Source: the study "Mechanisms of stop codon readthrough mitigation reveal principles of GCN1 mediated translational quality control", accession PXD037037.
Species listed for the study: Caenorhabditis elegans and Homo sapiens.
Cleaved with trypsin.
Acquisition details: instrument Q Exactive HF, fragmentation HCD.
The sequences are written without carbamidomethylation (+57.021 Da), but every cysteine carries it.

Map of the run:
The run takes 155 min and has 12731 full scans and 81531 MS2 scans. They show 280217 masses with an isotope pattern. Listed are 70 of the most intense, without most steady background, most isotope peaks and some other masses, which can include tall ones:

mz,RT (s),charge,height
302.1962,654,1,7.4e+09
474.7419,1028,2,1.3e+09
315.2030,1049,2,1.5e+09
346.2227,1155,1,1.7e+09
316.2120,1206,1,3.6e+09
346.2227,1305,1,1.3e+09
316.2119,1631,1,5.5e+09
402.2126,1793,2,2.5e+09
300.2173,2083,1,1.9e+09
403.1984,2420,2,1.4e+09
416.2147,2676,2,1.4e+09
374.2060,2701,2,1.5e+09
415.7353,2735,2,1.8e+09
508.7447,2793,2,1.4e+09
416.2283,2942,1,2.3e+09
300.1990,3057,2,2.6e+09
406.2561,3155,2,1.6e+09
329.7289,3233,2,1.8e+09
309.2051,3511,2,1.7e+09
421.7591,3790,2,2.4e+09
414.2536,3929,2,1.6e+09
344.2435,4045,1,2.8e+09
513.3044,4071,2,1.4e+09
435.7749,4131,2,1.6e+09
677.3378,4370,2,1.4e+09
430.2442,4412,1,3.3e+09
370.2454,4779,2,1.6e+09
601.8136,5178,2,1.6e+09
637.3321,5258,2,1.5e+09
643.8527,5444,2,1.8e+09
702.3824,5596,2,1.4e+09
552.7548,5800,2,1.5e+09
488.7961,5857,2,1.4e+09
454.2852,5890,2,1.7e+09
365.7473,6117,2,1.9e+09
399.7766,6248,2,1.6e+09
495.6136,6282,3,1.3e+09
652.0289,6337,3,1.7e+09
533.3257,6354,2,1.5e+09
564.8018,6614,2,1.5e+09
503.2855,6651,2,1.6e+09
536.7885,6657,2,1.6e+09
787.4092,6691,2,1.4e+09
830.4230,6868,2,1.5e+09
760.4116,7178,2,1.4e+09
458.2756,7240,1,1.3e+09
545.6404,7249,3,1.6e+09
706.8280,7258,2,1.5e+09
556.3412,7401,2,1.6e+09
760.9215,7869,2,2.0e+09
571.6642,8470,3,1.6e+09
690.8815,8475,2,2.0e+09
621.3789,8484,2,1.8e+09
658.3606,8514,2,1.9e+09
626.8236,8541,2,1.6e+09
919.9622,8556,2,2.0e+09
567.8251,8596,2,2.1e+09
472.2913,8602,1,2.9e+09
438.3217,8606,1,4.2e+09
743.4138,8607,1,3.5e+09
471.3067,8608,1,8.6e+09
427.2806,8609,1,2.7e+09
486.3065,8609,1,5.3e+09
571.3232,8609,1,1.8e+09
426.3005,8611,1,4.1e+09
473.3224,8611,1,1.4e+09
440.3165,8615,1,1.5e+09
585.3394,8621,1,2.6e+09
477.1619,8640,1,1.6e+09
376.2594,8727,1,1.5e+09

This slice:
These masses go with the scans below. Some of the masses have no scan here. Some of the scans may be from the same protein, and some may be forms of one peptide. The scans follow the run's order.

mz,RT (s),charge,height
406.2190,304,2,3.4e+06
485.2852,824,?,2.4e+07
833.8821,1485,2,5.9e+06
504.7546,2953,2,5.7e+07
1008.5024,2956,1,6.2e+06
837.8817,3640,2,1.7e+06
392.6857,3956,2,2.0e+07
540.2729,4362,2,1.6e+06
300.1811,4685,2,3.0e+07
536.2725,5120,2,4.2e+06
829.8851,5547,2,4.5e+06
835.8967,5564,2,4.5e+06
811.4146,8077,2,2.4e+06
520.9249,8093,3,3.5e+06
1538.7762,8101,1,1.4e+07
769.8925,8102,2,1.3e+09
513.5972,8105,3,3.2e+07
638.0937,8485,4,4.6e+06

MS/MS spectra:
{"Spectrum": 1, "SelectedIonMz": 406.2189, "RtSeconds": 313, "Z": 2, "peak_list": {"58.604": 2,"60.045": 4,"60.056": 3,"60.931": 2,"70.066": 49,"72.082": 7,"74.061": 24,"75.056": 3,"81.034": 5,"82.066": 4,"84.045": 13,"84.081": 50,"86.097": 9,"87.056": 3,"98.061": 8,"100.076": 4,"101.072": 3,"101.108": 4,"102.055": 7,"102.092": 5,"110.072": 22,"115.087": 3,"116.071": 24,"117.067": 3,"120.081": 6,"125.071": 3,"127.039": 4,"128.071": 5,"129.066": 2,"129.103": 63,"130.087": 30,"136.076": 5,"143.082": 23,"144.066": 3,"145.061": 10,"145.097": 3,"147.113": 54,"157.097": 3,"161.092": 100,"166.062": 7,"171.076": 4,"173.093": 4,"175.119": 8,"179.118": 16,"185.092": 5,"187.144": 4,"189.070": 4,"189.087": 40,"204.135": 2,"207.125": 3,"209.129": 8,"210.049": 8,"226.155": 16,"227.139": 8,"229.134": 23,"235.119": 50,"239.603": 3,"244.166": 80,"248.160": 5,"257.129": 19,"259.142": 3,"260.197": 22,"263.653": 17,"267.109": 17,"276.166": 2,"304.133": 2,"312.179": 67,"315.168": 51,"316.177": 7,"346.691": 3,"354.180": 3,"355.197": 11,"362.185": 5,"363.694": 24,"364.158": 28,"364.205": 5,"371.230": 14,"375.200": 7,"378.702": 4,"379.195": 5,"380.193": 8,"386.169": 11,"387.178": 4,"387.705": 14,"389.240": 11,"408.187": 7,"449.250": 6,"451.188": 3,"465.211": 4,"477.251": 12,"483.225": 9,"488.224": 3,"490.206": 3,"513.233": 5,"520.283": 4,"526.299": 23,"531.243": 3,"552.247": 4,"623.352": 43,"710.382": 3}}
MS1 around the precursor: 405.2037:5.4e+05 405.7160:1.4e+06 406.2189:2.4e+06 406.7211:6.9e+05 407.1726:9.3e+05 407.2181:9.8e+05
Putative IDs:
1. TSPHEIK (0.99)
Source protein: MaoC-like domain-containing protein (maoc-1, Q19058)
Labelled peaks:
a2+	161.092
y5++	312.179
y1-H2O+	129.103
y1+	147.113
imm(K-NH3)	84.081
imm(P)	70.066
y5+	623.352
b2+	189.087
y1-NH3+	130.087
a1+	74.061
y4+	526.299
imm(H)	110.072
y2+	260.197
y4++	263.653
y3-H2O+	371.230
imm(E-H2O)	84.045
y3+	389.240
imm(L/I)	86.097
HEI internal	380.193
imm(E)	102.055
HEI-H2O internal	362.185
b2-H2O+	171.076
imm(K)	101.108
b5+	552.247
imm(S)	60.045
y6+	710.382
y6-H2O++	346.691

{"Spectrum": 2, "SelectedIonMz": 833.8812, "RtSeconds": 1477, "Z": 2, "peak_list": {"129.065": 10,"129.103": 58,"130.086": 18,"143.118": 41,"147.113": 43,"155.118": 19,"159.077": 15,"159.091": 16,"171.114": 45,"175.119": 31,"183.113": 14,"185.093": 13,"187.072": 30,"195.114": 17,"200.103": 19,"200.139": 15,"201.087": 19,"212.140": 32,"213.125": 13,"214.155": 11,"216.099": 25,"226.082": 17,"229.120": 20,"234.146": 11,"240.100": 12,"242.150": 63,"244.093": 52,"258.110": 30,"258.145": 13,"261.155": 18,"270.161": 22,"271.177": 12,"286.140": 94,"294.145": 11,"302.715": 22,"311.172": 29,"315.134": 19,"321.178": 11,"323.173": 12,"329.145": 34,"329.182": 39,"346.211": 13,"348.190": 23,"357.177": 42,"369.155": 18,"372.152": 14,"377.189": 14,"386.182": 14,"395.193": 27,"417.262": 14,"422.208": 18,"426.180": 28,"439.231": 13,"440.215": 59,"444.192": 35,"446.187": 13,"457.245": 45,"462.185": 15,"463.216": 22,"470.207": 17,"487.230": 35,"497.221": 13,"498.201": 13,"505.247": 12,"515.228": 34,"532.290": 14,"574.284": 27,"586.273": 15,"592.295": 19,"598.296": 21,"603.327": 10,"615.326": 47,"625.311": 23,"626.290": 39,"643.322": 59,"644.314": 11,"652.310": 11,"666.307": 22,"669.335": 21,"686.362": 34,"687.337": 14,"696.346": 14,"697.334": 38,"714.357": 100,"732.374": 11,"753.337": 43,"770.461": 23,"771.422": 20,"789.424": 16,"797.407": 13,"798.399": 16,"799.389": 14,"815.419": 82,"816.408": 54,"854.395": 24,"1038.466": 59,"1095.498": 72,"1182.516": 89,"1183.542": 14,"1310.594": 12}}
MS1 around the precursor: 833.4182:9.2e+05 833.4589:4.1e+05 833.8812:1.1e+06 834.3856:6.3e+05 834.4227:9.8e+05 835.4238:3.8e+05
Putative IDs:
1. GLDAQSGPSTSSGSNSSK (0.99)
Source protein: Carrier protein (C2) (CELE_T09F3.2, G5EEG6)
Labelled peaks:
b3+	286.140
y13+	1182.516
y12+	1095.498
y11+	1038.466
y1-H2O+	129.103
b2+	171.114
y1+	147.113
y8+	753.337
b4+	357.177
a2+	143.118
a4+	329.182
SGPS internal	329.145
y9+	854.395
y7+	666.307
y1-NH3+	130.086
a3+	258.145
y14+	1310.594
y2+	234.146
y3+	321.178

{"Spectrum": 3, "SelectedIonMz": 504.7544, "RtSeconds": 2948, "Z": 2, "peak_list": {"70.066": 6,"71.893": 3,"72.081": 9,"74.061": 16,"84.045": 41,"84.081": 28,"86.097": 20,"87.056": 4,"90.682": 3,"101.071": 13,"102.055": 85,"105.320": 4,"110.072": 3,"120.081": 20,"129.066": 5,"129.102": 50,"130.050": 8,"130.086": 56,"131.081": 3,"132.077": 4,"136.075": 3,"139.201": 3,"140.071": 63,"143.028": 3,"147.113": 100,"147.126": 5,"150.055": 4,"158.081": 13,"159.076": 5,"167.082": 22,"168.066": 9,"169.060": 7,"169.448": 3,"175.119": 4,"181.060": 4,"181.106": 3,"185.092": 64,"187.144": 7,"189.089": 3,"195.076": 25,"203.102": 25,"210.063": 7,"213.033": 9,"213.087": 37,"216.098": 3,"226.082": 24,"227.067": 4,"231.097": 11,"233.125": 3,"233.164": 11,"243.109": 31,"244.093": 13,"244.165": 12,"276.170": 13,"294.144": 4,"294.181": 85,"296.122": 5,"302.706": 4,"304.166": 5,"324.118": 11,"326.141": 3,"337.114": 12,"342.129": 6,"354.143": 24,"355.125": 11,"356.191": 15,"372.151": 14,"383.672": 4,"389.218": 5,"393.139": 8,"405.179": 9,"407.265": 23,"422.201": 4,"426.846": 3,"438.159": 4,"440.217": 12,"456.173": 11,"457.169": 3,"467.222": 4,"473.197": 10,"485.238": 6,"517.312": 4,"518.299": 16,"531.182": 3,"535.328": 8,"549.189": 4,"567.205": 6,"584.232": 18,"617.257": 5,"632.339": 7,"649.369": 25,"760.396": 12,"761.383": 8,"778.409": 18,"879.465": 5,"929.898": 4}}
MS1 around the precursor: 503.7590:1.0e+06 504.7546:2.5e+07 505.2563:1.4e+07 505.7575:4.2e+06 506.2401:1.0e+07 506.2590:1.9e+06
Putative IDs:
1. ETENQLFK (0.99)
Source protein: Vitellogenin-3 (vit-3, Q9N4J2)
Labelled peaks:
y1+	147.113
y2+	294.181
a1+	102.055
y1-NH3+	130.086
y1-H2O+	129.102
imm(E-H2O)	84.045
b2-H2O+	213.087
NQ internal	243.109
imm(K-NH3)	84.081
a2+	203.102
y5+	649.369
EN-H2O internal	226.082
ENQ-H2O internal	354.143
y3+	407.265
imm(F)	120.081
imm(L/I)	86.097
y6+	778.409
b5-H2O+	584.232
y4-NH3+	518.299
imm(T)	74.061
NQL internal	356.191
ENQ internal	372.151
y2-H2O+	276.170
imm(Q)	101.071
EN internal	244.093
y6-H2O+	760.396
b4-H2O+	456.173
b2+	231.097
TENQ internal	473.197
y4+	535.328
y6-NH3+	761.383
y5-NH3+	632.339
b3-H2O+	342.129
ENQL internal	485.238
y7+	879.465
QLF internal	389.218
y4-H2O+	517.312
imm(N)	87.056
EN-CO internal	216.098

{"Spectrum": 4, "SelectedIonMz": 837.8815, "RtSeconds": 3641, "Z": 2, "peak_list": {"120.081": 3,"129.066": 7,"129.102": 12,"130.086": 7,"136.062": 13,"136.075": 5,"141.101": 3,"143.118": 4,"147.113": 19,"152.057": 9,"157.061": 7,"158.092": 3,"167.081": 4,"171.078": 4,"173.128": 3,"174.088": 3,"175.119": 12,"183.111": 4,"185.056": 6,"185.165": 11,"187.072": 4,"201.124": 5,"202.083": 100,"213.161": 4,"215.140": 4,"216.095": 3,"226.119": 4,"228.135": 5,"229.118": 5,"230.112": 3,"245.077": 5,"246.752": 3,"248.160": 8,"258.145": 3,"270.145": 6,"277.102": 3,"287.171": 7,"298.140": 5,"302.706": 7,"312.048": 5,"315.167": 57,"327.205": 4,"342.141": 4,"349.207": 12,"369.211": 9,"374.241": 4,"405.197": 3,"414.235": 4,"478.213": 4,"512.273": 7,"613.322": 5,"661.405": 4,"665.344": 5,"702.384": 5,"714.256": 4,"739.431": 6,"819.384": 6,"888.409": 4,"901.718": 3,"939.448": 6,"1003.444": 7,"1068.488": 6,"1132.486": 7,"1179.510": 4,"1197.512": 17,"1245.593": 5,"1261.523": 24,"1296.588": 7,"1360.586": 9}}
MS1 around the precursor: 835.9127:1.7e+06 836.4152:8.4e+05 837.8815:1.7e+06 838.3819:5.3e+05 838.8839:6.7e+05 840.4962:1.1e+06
Putative IDs:
1. SNLVEEDM(+15.99)QTYTTK (0.99)
Source protein: J domain-containing protein (dnj-23, Q22751)
Labelled peaks:
b2+	202.083
b3+	315.167
y10+	1261.523
y1+	147.113
y3+	349.207
y1-H2O+	129.102
LV-CO internal	185.165
y11+	1360.586
y2+	248.160
y4+	512.273
a3+	287.171
y1-NH3+	130.086
y9+	1132.486
y8+	1003.444
y9-CH4SO+	1068.488
y8-CH4SO+	939.448
b2-NH3+	185.056
VE-CO internal	201.124
VE internal	229.118
imm(Y)	136.075
NL internal	228.135
y5+	613.322
ED internal	245.077
b3-NH3+	298.140
NLV internal	327.205
b4+	414.235
LV internal	213.161
y7+	888.409
QT internal	230.112
a2+	174.088

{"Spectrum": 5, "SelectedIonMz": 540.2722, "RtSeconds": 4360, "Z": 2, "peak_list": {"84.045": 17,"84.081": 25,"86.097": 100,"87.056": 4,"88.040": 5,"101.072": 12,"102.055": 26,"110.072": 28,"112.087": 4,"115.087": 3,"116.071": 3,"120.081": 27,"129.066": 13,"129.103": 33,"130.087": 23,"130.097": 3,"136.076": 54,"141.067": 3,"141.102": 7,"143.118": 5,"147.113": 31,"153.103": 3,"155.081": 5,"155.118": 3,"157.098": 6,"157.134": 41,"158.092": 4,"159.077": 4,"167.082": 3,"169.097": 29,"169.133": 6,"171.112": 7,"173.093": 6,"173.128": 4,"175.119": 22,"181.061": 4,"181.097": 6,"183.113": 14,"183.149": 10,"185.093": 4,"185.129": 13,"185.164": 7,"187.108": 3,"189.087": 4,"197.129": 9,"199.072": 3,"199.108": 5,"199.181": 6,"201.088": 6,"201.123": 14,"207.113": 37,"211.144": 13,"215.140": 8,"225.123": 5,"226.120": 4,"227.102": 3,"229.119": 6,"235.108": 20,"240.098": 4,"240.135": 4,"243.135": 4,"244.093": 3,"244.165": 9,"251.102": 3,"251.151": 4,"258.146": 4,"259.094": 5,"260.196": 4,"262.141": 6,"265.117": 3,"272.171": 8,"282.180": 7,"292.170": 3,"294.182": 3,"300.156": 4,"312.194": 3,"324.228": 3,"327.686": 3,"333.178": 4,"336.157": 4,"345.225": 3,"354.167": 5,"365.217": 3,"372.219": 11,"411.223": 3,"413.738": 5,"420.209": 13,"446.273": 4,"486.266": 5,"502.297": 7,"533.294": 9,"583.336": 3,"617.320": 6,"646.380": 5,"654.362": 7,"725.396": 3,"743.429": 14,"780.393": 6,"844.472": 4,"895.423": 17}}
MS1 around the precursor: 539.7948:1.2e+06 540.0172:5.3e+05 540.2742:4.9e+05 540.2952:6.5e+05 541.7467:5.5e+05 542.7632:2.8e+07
Putative IDs:
1. AIDYDVVER (0.60)
Source protein: MI domain-containing protein (CELE_Y52B11A.10, Q9U255), if the peptide is right
Labelled peaks:
imm(L/I)	86.097
imm(Y)	136.076
a2+	157.134
imm(E)	102.055
y1+	175.119
y7+	895.423
imm(E-H2O)	84.045
b2+	185.129
y4+	502.297
y6+	780.393
y5+	617.320
imm(D)	88.040
y1-NH3+	158.092
y4-NH3++	243.135
b3+	300.156
imm(R-NH3)	112.087

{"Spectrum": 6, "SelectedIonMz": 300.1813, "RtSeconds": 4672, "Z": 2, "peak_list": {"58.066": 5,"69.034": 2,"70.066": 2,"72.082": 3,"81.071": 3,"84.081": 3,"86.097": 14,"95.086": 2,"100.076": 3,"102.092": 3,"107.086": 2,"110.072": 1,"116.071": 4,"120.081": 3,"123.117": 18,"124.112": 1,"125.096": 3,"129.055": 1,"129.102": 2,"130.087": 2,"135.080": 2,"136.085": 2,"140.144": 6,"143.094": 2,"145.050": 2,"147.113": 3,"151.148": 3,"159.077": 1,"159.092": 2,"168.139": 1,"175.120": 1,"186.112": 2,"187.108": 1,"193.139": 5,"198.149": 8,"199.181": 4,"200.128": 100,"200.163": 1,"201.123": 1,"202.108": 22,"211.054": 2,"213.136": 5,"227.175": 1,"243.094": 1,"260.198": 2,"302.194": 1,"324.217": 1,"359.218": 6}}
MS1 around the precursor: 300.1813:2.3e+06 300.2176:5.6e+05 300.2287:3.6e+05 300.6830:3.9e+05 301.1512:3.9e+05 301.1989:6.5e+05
Putative IDs: unidentified

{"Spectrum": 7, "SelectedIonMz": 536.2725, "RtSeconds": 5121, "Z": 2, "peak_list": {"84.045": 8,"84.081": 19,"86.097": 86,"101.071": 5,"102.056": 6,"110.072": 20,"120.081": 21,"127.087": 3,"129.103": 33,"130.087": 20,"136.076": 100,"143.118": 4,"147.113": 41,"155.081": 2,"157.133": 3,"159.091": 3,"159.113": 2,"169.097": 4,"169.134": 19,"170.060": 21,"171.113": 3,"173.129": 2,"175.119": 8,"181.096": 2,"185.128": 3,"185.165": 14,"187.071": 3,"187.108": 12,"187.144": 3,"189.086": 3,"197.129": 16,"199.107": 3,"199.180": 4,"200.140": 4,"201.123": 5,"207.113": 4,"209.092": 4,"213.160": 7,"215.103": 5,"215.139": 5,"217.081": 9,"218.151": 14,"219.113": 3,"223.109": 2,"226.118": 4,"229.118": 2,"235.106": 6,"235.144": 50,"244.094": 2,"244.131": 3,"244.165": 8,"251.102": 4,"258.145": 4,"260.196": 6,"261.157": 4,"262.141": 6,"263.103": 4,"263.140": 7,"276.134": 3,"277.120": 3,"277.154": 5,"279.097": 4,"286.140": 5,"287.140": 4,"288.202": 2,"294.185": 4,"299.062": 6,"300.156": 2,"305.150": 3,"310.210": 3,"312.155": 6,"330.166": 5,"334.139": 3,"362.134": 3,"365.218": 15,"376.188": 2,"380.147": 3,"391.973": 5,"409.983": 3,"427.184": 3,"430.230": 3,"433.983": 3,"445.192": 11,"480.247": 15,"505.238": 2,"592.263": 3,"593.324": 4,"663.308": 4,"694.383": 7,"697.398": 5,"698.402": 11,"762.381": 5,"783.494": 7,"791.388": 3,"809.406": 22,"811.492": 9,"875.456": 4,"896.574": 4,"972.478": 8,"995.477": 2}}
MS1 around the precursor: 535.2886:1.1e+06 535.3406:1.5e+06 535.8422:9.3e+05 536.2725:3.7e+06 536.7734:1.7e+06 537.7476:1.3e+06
Putative IDs:
1. VYDTIDFAK (0.99)
Source protein: Small ribosomal subunit protein eS24 (rps-24, Q1XFY9)
Labelled peaks:
imm(Y)	136.076
imm(L/I)	86.097
a2+	235.144
y1+	147.113
y1-H2O+	129.103
y7+	809.406
imm(F)	120.081
y1-NH3+	130.087
imm(K-NH3)	84.081
TI-H2O internal	197.129
y4+	480.247
y3+	365.218
y2+	218.151
DTID internal	445.192
DT internal	217.081
y8+	972.478
y6+	694.383
b2+	263.140
DTI-H2O internal	312.155
y2-NH3+	201.123
DTI internal	330.166
TI internal	215.139
YD internal	279.097
DF internal	263.103
y2-H2O+	200.140
YD-CO internal	251.102
y5+	593.324
y7-H2O+	791.388
TI-CO internal	187.144
FA internal	219.113
DFA internal	334.139
YDT internal	380.147
DT-CO internal	189.086
YDT-H2O internal	362.134
IDF internal	376.188
ID internal	229.118

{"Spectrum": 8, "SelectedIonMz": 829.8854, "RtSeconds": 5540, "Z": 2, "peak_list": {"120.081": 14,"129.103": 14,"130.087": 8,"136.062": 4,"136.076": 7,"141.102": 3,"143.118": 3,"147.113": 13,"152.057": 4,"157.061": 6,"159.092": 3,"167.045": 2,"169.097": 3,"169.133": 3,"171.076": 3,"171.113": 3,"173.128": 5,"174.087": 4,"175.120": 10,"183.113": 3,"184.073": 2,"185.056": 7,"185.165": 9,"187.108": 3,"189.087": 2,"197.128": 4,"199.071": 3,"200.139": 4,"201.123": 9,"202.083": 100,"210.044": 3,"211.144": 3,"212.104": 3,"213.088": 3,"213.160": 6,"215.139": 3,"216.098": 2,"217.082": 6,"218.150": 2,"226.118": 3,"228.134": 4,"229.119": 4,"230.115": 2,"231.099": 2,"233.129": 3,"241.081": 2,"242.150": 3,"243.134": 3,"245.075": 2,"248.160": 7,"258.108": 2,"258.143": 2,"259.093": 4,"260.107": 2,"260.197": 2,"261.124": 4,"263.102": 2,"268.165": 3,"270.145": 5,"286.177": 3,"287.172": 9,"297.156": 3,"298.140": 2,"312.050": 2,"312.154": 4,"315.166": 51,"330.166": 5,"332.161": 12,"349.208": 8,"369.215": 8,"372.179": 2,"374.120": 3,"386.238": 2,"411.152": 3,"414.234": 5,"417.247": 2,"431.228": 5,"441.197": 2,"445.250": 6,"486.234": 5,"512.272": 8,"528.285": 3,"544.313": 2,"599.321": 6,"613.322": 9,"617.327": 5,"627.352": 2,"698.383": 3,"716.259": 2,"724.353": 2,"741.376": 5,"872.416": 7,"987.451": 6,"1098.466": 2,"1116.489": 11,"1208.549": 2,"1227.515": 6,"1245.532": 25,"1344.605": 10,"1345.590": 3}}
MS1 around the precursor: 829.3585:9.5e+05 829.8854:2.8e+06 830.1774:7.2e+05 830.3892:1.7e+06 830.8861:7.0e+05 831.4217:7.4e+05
Relative to scan 4, this peptide measures about 15.99 Da lighter. The peaks in common include scan 4's b2+, b3+, b4+, y1+, y2+, y3+, y4+ and y5+. Shifted by that mass: that scan's y7+ to 872.416, y8+ to 987.451, y9+ to 1116.489, y10+ to 1245.532, y11+ to 1344.605.
Putative IDs:
1. SNLVEEDMQTYTTK (0.99)
Source protein: J domain-containing protein (dnj-23, Q22751)
Labelled peaks:
b2+	202.083
b3+	315.166
y10+	1245.532
y1-H2O+	129.103
y1+	147.113
y9+	1116.489
y11+	1344.605
y5+	613.322
LV-CO internal	185.165
VE-CO internal	201.123
a3+	287.172
y4+	512.272
y3+	349.208
y1-NH3+	130.087
y2+	248.160
y7+	872.416
imm(Y)	136.076
b2-NH3+	185.056
y8+	987.451
y10-H2O+	1227.515
ED-CO internal	217.082
LV internal	213.160
b4+	414.234
y6+	741.376
a2+	174.087
EE internal	259.093
VE internal	229.119
NL internal	228.134
NL-CO internal	200.139
b3-H2O+	297.156
QT-H2O internal	212.104
EED internal	374.120
b2-H2O+	184.073
a4+	386.238
EE-H2O internal	241.081
ED internal	245.075
y6-NH3+	724.353
EE-CO internal	231.099
b3-NH3+	298.140
QT internal	230.115
MQ internal	260.107
y9-H2O+	1098.466

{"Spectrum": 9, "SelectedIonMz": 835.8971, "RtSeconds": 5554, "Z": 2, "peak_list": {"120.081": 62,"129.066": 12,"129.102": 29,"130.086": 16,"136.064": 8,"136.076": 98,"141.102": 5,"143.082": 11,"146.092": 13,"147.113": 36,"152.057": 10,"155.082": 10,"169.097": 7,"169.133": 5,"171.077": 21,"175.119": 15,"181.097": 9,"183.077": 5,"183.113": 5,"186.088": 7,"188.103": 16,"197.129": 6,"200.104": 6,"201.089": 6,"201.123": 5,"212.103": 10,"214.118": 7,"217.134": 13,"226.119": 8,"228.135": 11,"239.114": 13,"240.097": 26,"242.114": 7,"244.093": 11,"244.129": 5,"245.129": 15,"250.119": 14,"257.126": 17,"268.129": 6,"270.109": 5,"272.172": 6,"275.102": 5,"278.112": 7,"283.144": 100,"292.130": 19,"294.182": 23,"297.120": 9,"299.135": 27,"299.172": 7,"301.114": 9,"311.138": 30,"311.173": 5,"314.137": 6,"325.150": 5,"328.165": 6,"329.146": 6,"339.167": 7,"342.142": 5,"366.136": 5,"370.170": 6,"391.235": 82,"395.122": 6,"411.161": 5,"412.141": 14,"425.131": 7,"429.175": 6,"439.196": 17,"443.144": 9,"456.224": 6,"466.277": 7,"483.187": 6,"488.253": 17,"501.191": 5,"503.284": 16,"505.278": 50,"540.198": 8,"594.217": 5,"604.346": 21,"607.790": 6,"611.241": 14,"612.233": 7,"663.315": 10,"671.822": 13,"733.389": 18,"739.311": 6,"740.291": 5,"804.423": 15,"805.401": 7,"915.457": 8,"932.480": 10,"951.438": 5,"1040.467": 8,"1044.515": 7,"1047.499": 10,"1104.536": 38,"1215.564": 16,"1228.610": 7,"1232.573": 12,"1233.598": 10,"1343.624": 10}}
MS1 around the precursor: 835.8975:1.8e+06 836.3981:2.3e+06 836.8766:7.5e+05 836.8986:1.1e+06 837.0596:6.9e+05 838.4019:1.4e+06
Putative IDs:
1. FYQQGDQAEVNPFK (0.99)
Source protein: Vitellogenin-3 (vit-3, Q9N4J2)
Labelled peaks:
a2+	283.144
imm(Y)	136.076
y3+	391.235
imm(F)	120.081
y4+	505.278
y10+	1104.536
y1+	147.113
b2+	311.138
y1-H2O+	129.102
y2+	294.182
y5+	604.346
YQ internal	292.130
y6+	733.389
b3+	439.196
y4-NH3+	488.253
QQ internal	257.126
y11-NH3+	1215.564
y1-NH3+	130.086
y7+	804.423
PF internal	245.129
y12-H2O++	671.822
PF-CO internal	217.134
y11+	1232.573
DQ internal	244.093
y12-NH3+	1343.624
NP internal	212.103
y8+	932.480
y9+	1047.499
QGD internal	301.114
y8-NH3+	915.457
VN internal	214.118
QG internal	186.088
QQGD internal	429.175
b6+	739.311
QA internal	200.104
AE internal	201.089
y11-H2O++	607.790
QAE internal	329.146
VNP internal	311.173
AE-H2O internal	183.077

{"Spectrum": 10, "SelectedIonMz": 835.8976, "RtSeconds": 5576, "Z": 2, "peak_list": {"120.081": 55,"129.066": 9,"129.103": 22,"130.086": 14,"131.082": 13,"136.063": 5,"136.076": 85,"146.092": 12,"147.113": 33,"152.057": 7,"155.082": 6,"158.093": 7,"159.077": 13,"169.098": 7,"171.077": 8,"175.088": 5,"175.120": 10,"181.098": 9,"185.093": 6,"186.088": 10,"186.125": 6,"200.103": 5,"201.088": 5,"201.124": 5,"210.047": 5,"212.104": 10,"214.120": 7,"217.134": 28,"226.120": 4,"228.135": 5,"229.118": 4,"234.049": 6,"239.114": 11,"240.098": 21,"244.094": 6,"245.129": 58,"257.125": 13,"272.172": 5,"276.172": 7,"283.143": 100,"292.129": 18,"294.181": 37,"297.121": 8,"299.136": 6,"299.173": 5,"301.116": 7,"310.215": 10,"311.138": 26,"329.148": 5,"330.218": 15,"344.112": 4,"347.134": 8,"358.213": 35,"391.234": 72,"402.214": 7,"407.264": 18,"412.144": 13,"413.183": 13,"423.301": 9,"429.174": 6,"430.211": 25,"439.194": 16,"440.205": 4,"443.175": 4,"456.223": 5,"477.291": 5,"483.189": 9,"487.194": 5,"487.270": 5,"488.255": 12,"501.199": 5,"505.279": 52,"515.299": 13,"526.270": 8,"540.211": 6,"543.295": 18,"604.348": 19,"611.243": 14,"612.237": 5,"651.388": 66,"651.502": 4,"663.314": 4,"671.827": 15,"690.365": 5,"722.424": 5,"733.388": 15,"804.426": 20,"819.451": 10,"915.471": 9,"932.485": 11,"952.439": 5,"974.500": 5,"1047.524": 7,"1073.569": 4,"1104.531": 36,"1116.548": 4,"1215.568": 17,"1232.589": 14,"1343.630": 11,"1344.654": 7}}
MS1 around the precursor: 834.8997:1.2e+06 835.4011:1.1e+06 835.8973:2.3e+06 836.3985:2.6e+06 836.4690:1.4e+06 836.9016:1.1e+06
The same precursor as scan 9 and at about the same time. Recurring here: scan 9's y3+, y4+, y5+, y6+, y7+, y8+, y10+ and y11+.
Putative IDs:
1. FYQQGDQAEVNPFK (0.99)
Source protein: Vitellogenin-3 (vit-3, Q9N4J2)
Labelled peaks:
a2+	283.143
imm(Y)	136.076
y3+	391.234
PF internal	245.129
imm(F)	120.081
y4+	505.279
y2+	294.181
y10+	1104.531
y1+	147.113
PF-CO internal	217.134
b2+	311.138
y1-H2O+	129.103
y7+	804.426
y5+	604.348
YQ internal	292.129
y11-NH3+	1215.568
b3+	439.194
y6+	733.388
y12-H2O++	671.827
y1-NH3+	130.086
y11+	1232.589
QQ internal	257.125
y4-NH3+	488.255
y12-NH3+	1343.630
y8+	932.485
QG internal	186.088
NP internal	212.104
y2-H2O+	276.172
VN internal	214.120
QGD internal	301.116
QG-CO internal	158.093
DQ internal	244.094
VN-CO internal	186.125
QQGD internal	429.174
y4-H2O+	487.270
AE internal	201.088
EV-CO internal	201.124
QAE internal	329.148
QA internal	200.103
EV internal	229.118

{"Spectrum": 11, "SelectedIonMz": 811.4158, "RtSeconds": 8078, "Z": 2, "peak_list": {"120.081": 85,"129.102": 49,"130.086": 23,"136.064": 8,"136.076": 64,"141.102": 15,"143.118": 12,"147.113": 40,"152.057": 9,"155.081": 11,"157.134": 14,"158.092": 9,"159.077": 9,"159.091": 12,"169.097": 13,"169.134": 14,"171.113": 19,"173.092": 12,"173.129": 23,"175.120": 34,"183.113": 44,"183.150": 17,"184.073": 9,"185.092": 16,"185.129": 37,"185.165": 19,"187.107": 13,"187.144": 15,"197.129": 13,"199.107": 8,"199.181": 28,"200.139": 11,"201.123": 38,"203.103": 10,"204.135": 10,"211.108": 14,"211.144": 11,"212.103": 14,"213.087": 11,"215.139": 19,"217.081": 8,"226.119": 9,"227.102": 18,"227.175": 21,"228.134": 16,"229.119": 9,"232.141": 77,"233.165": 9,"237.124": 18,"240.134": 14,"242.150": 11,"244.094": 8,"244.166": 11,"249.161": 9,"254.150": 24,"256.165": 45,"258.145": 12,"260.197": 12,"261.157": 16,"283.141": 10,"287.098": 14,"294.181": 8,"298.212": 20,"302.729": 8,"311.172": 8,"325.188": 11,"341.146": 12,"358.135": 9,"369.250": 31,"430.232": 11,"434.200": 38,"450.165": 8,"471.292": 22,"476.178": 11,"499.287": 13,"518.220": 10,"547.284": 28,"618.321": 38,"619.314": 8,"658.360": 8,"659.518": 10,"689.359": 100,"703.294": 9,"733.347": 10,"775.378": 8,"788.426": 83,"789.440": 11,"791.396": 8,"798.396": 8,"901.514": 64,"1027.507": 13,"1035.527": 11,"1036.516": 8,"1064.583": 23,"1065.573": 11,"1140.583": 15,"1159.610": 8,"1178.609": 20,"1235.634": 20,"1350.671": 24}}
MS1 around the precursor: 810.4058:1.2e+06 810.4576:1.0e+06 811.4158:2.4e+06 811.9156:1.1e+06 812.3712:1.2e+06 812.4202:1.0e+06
Putative IDs:
1. LSAN(+0.98)GNYLVAAISDGR (0.99)
Source protein: WD_REPEATS_REGION domain-containing protein (CELE_F49D11.10, A7DT40)
Labelled peaks:
y7+	689.359
y8+	788.426
y2+	232.141
imm(Y)	136.076
y9+	901.514
AAI internal	256.165
b2-H2O+	183.113
b2+	201.123
y6+	618.321
y4+	434.200
y1+	175.120
y5+	547.284
y13+	1350.671
b3-H2O+	254.150
a2+	173.129
y10+	1064.583
y12+	1235.634
y11+	1178.609
N(+0.98)GN internal	287.098
a3+	244.166
VAA internal	242.150
AN(+0.98)GN internal	358.135
y1-NH3+	158.092
N(+0.98)GNY internal	450.165
AN(+0.98)G internal	244.094

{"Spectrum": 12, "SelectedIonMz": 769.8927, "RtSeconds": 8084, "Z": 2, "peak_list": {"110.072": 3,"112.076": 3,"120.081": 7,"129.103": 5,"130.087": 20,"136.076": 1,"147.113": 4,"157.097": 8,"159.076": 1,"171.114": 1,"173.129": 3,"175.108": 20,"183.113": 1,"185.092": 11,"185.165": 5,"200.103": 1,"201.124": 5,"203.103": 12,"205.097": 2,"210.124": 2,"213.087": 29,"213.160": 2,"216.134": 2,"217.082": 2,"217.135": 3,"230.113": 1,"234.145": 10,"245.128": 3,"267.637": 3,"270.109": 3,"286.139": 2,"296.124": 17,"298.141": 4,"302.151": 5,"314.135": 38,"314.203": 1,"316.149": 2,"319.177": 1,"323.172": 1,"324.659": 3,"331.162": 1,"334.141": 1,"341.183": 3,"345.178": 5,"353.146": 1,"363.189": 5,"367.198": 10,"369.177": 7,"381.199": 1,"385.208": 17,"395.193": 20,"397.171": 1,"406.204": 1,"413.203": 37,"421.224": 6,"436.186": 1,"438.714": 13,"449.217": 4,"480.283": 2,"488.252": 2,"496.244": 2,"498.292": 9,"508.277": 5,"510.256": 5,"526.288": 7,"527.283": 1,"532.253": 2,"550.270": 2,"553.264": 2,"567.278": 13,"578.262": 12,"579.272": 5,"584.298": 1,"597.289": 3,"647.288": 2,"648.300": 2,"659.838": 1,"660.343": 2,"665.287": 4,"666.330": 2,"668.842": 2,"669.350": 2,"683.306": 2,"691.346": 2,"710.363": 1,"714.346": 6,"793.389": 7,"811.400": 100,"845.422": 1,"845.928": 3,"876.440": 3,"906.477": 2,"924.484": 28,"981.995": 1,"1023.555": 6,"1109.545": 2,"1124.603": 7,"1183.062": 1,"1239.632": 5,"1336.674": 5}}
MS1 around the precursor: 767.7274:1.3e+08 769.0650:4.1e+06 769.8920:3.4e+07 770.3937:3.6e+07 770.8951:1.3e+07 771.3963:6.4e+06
Putative IDs:
1. TTPDTVIPFGFESK (0.99)
Source protein: Small ribosomal subunit protein eS24 (rps-24, Q1XFY9)
Labelled peaks:
y7+	811.400
TPD internal	314.135
PDTV internal	413.203
PD internal	213.087
y8+	924.484
a2+	175.108
y1-NH3+	130.087
TPD-H2O internal	296.124
y5+	567.278
PFGFE internal	578.262
b2+	203.103
b2-H2O+	185.092
y2+	234.145
imm(F)	120.081
y10+	1124.603
y7-H2O+	793.389
PDTVI internal	526.288
y6+	714.346
y9+	1023.555
y4+	510.256
y3+	363.189
VI-CO internal	185.165
y11+	1239.632
TV internal	201.124
y3-H2O+	345.178
y12+	1336.674
PFG internal	302.151
y1-H2O+	129.103
y1+	147.113
PFGF internal	449.217
DTV-H2O internal	298.141
PF internal	245.128
PF-CO internal	217.135
b6-H2O+	597.289
TV-CO internal	173.129
DTV internal	316.149
VI internal	213.160
y8-H2O+	906.477
FG internal	205.097
y12++ isotope	669.350
DT internal	217.082
y12++	668.842
y2-H2O+	216.134
b4-H2O+	397.171
y7++	406.204
TV-H2O internal	183.113
GFE internal	334.141
y12-H2O++	659.838

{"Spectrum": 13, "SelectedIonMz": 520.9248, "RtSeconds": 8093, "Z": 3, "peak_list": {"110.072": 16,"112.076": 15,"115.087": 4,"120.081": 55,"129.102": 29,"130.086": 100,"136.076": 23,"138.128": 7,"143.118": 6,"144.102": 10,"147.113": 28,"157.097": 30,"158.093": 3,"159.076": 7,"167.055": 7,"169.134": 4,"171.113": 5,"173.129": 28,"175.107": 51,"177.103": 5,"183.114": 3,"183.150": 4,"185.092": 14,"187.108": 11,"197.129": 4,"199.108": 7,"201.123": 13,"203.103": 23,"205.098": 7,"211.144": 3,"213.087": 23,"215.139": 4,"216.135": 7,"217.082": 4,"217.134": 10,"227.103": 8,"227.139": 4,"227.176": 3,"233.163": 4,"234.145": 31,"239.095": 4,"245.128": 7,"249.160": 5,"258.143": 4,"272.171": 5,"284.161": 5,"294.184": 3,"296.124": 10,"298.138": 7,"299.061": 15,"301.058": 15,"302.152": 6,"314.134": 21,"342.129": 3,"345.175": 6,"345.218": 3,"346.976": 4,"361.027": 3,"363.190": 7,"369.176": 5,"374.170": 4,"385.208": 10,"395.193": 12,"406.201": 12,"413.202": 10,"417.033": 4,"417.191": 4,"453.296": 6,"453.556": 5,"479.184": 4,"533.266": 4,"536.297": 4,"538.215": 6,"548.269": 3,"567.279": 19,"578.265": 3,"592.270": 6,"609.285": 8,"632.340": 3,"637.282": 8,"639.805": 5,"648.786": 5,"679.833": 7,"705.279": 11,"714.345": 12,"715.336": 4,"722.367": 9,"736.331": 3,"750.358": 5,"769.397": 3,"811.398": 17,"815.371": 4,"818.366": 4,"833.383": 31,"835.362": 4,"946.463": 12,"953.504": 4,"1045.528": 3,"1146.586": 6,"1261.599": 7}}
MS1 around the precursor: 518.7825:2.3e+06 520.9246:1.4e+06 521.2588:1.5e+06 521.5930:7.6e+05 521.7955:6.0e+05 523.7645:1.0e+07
Compared with scan 12, the neutral mass is about 21.98 Da heavier. The peaks in common include scan 12's b2+, y1+, y2+, y3+, y5+, y6+, y7+ and y7++. Moved by the same mass, divided by the ion's charge: scan 12's y11+ to 1261.599, y12++ to 679.833.
Putative IDs:
1. TTPDTVIPFGFESK with a sodium ion in place of a proton (+21.982 Da) (unlocalised) (0.90)
Source protein: Small ribosomal subunit protein eS24 (rps-24, Q1XFY9)
Labelled peaks:
y1-NH3+	130.086
imm(F)	120.081
a2+	175.107
y2+	234.145
y1-H2O+	129.102
y1+	147.113
b2+	203.103
y5+	567.279
y7+	811.398
b2-H2O+	185.092
y6+	714.345
y7++	406.201
a7+	722.367
b6+	637.282
a6+	609.285
y12++	679.833
y11+	1261.599
y2-H2O+	216.135
y3+	363.190
y3-H2O+	345.175
PFG internal	302.152
b5+	538.215
y12+++	453.556
b7+	750.358
PFGFE internal	578.265
PD(+21.98)TVI internal	548.269

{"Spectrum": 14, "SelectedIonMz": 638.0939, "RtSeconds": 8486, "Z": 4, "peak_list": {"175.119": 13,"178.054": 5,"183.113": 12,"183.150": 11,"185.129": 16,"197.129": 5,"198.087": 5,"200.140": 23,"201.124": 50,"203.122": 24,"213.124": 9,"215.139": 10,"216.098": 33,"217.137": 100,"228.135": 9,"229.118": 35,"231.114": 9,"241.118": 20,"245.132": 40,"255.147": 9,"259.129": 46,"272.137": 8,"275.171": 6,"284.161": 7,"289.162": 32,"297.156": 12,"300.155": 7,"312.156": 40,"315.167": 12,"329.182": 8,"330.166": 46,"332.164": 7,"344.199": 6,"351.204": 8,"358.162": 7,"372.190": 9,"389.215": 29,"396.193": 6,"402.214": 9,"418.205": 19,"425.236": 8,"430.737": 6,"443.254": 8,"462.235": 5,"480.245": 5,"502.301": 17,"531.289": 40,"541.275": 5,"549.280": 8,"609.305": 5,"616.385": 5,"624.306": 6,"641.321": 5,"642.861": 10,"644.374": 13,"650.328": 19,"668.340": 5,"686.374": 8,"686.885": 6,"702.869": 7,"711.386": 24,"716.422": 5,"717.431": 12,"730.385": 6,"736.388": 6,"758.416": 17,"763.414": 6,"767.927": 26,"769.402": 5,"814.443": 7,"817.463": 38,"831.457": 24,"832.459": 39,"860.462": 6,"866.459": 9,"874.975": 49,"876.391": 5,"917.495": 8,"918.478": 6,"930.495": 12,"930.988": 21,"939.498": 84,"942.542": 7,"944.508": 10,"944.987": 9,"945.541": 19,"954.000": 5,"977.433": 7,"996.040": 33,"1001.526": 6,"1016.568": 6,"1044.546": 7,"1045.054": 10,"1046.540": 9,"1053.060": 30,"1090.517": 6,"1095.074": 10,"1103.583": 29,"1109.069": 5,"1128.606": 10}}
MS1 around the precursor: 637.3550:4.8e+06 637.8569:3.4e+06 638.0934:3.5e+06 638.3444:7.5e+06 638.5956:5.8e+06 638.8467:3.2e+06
Putative IDs:
1. IMVTNIEDVIHRGEALNILENR (0.99)
Source protein: Vesicle-trafficking protein SEC22b (sec-22, Q94241)
Labelled peaks:
a2+	217.137
y16++	939.498
VT internal	201.124
y15++	874.975
b2+	245.132
y4+	531.289
y14++	817.463
y17++	996.040
TN internal	216.098
y2+	289.162
y18++	1053.060
y19++	1103.583
y13++	767.927
b12++	711.386
NI-CO internal	200.140
y16-NH3++	930.988
y3+	418.205
y6+	758.416
AL internal	185.129
y1+	175.119
y5+	644.374
VTN internal	315.167
VT-H2O internal	183.113
y16-H2O++	930.495
VTN-H2O internal	297.156
y18-NH3++ isotope	1045.054
b10+	1128.606
y11++	642.861
y19-NH3++	1095.074
NI internal	228.135
b17-NH3++	944.987
y15-NH3++	866.459
TNI internal	329.182
y2-NH3+	272.137
b12-NH3++	702.869
IED internal	358.162
y18-NH3++	1044.546
MVT internal	332.164
y8+	942.542
b18-NH3++	1001.526
b3+	344.199
b5-H2O+	541.275
TN-H2O internal	198.087

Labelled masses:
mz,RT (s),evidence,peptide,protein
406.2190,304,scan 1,TSPHEIK,maoc-1
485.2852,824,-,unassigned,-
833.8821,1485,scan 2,GLDAQSGPSTSSGSNSSK,Carrier protein (C2) (G5EEG6)
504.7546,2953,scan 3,ETENQLFK,vit-3
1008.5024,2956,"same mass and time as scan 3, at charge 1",ETENQLFK,vit-3
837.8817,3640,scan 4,SNLVEEDM(+15.99)QTYTTK,dnj-23
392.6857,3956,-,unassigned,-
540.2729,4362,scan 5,AIDYDVVER (uncertain),"MI domain-containing protein (Q9U255), if the peptide is right"
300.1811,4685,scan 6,unassigned,-
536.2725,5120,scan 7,VYDTIDFAK,rps-24
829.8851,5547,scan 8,SNLVEEDMQTYTTK,dnj-23
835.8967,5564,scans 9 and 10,FYQQGDQAEVNPFK,vit-3
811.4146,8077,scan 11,LSAN(+0.98)GNYLVAAISDGR,WD_REPEATS_REGION domain-containing protein (A7DT40)
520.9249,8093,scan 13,TTPDTVIPFGFESK with a sodium ion in place of a proton (+21.982 Da); the site is not settled,rps-24
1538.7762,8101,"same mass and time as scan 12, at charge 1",TTPDTVIPFGFESK,rps-24
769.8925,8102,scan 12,TTPDTVIPFGFESK,rps-24
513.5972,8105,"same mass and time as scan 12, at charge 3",TTPDTVIPFGFESK,rps-24
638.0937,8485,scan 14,IMVTNIEDVIHRGEALNILENR,sec-22

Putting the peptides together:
- Scans 3, 9 and 10: 2 peptides of Vitellogenin-3 (vit-3, Q9N4J2). These scans cover residues 309-322 and 1514-1521 of its 1603 residues.
- Scans 7, 12 and 13: 2 peptides of Small ribosomal subunit protein eS24 (rps-24, Q1XFY9). These scans cover residues 50-63 and 75-83 of its 131 residues.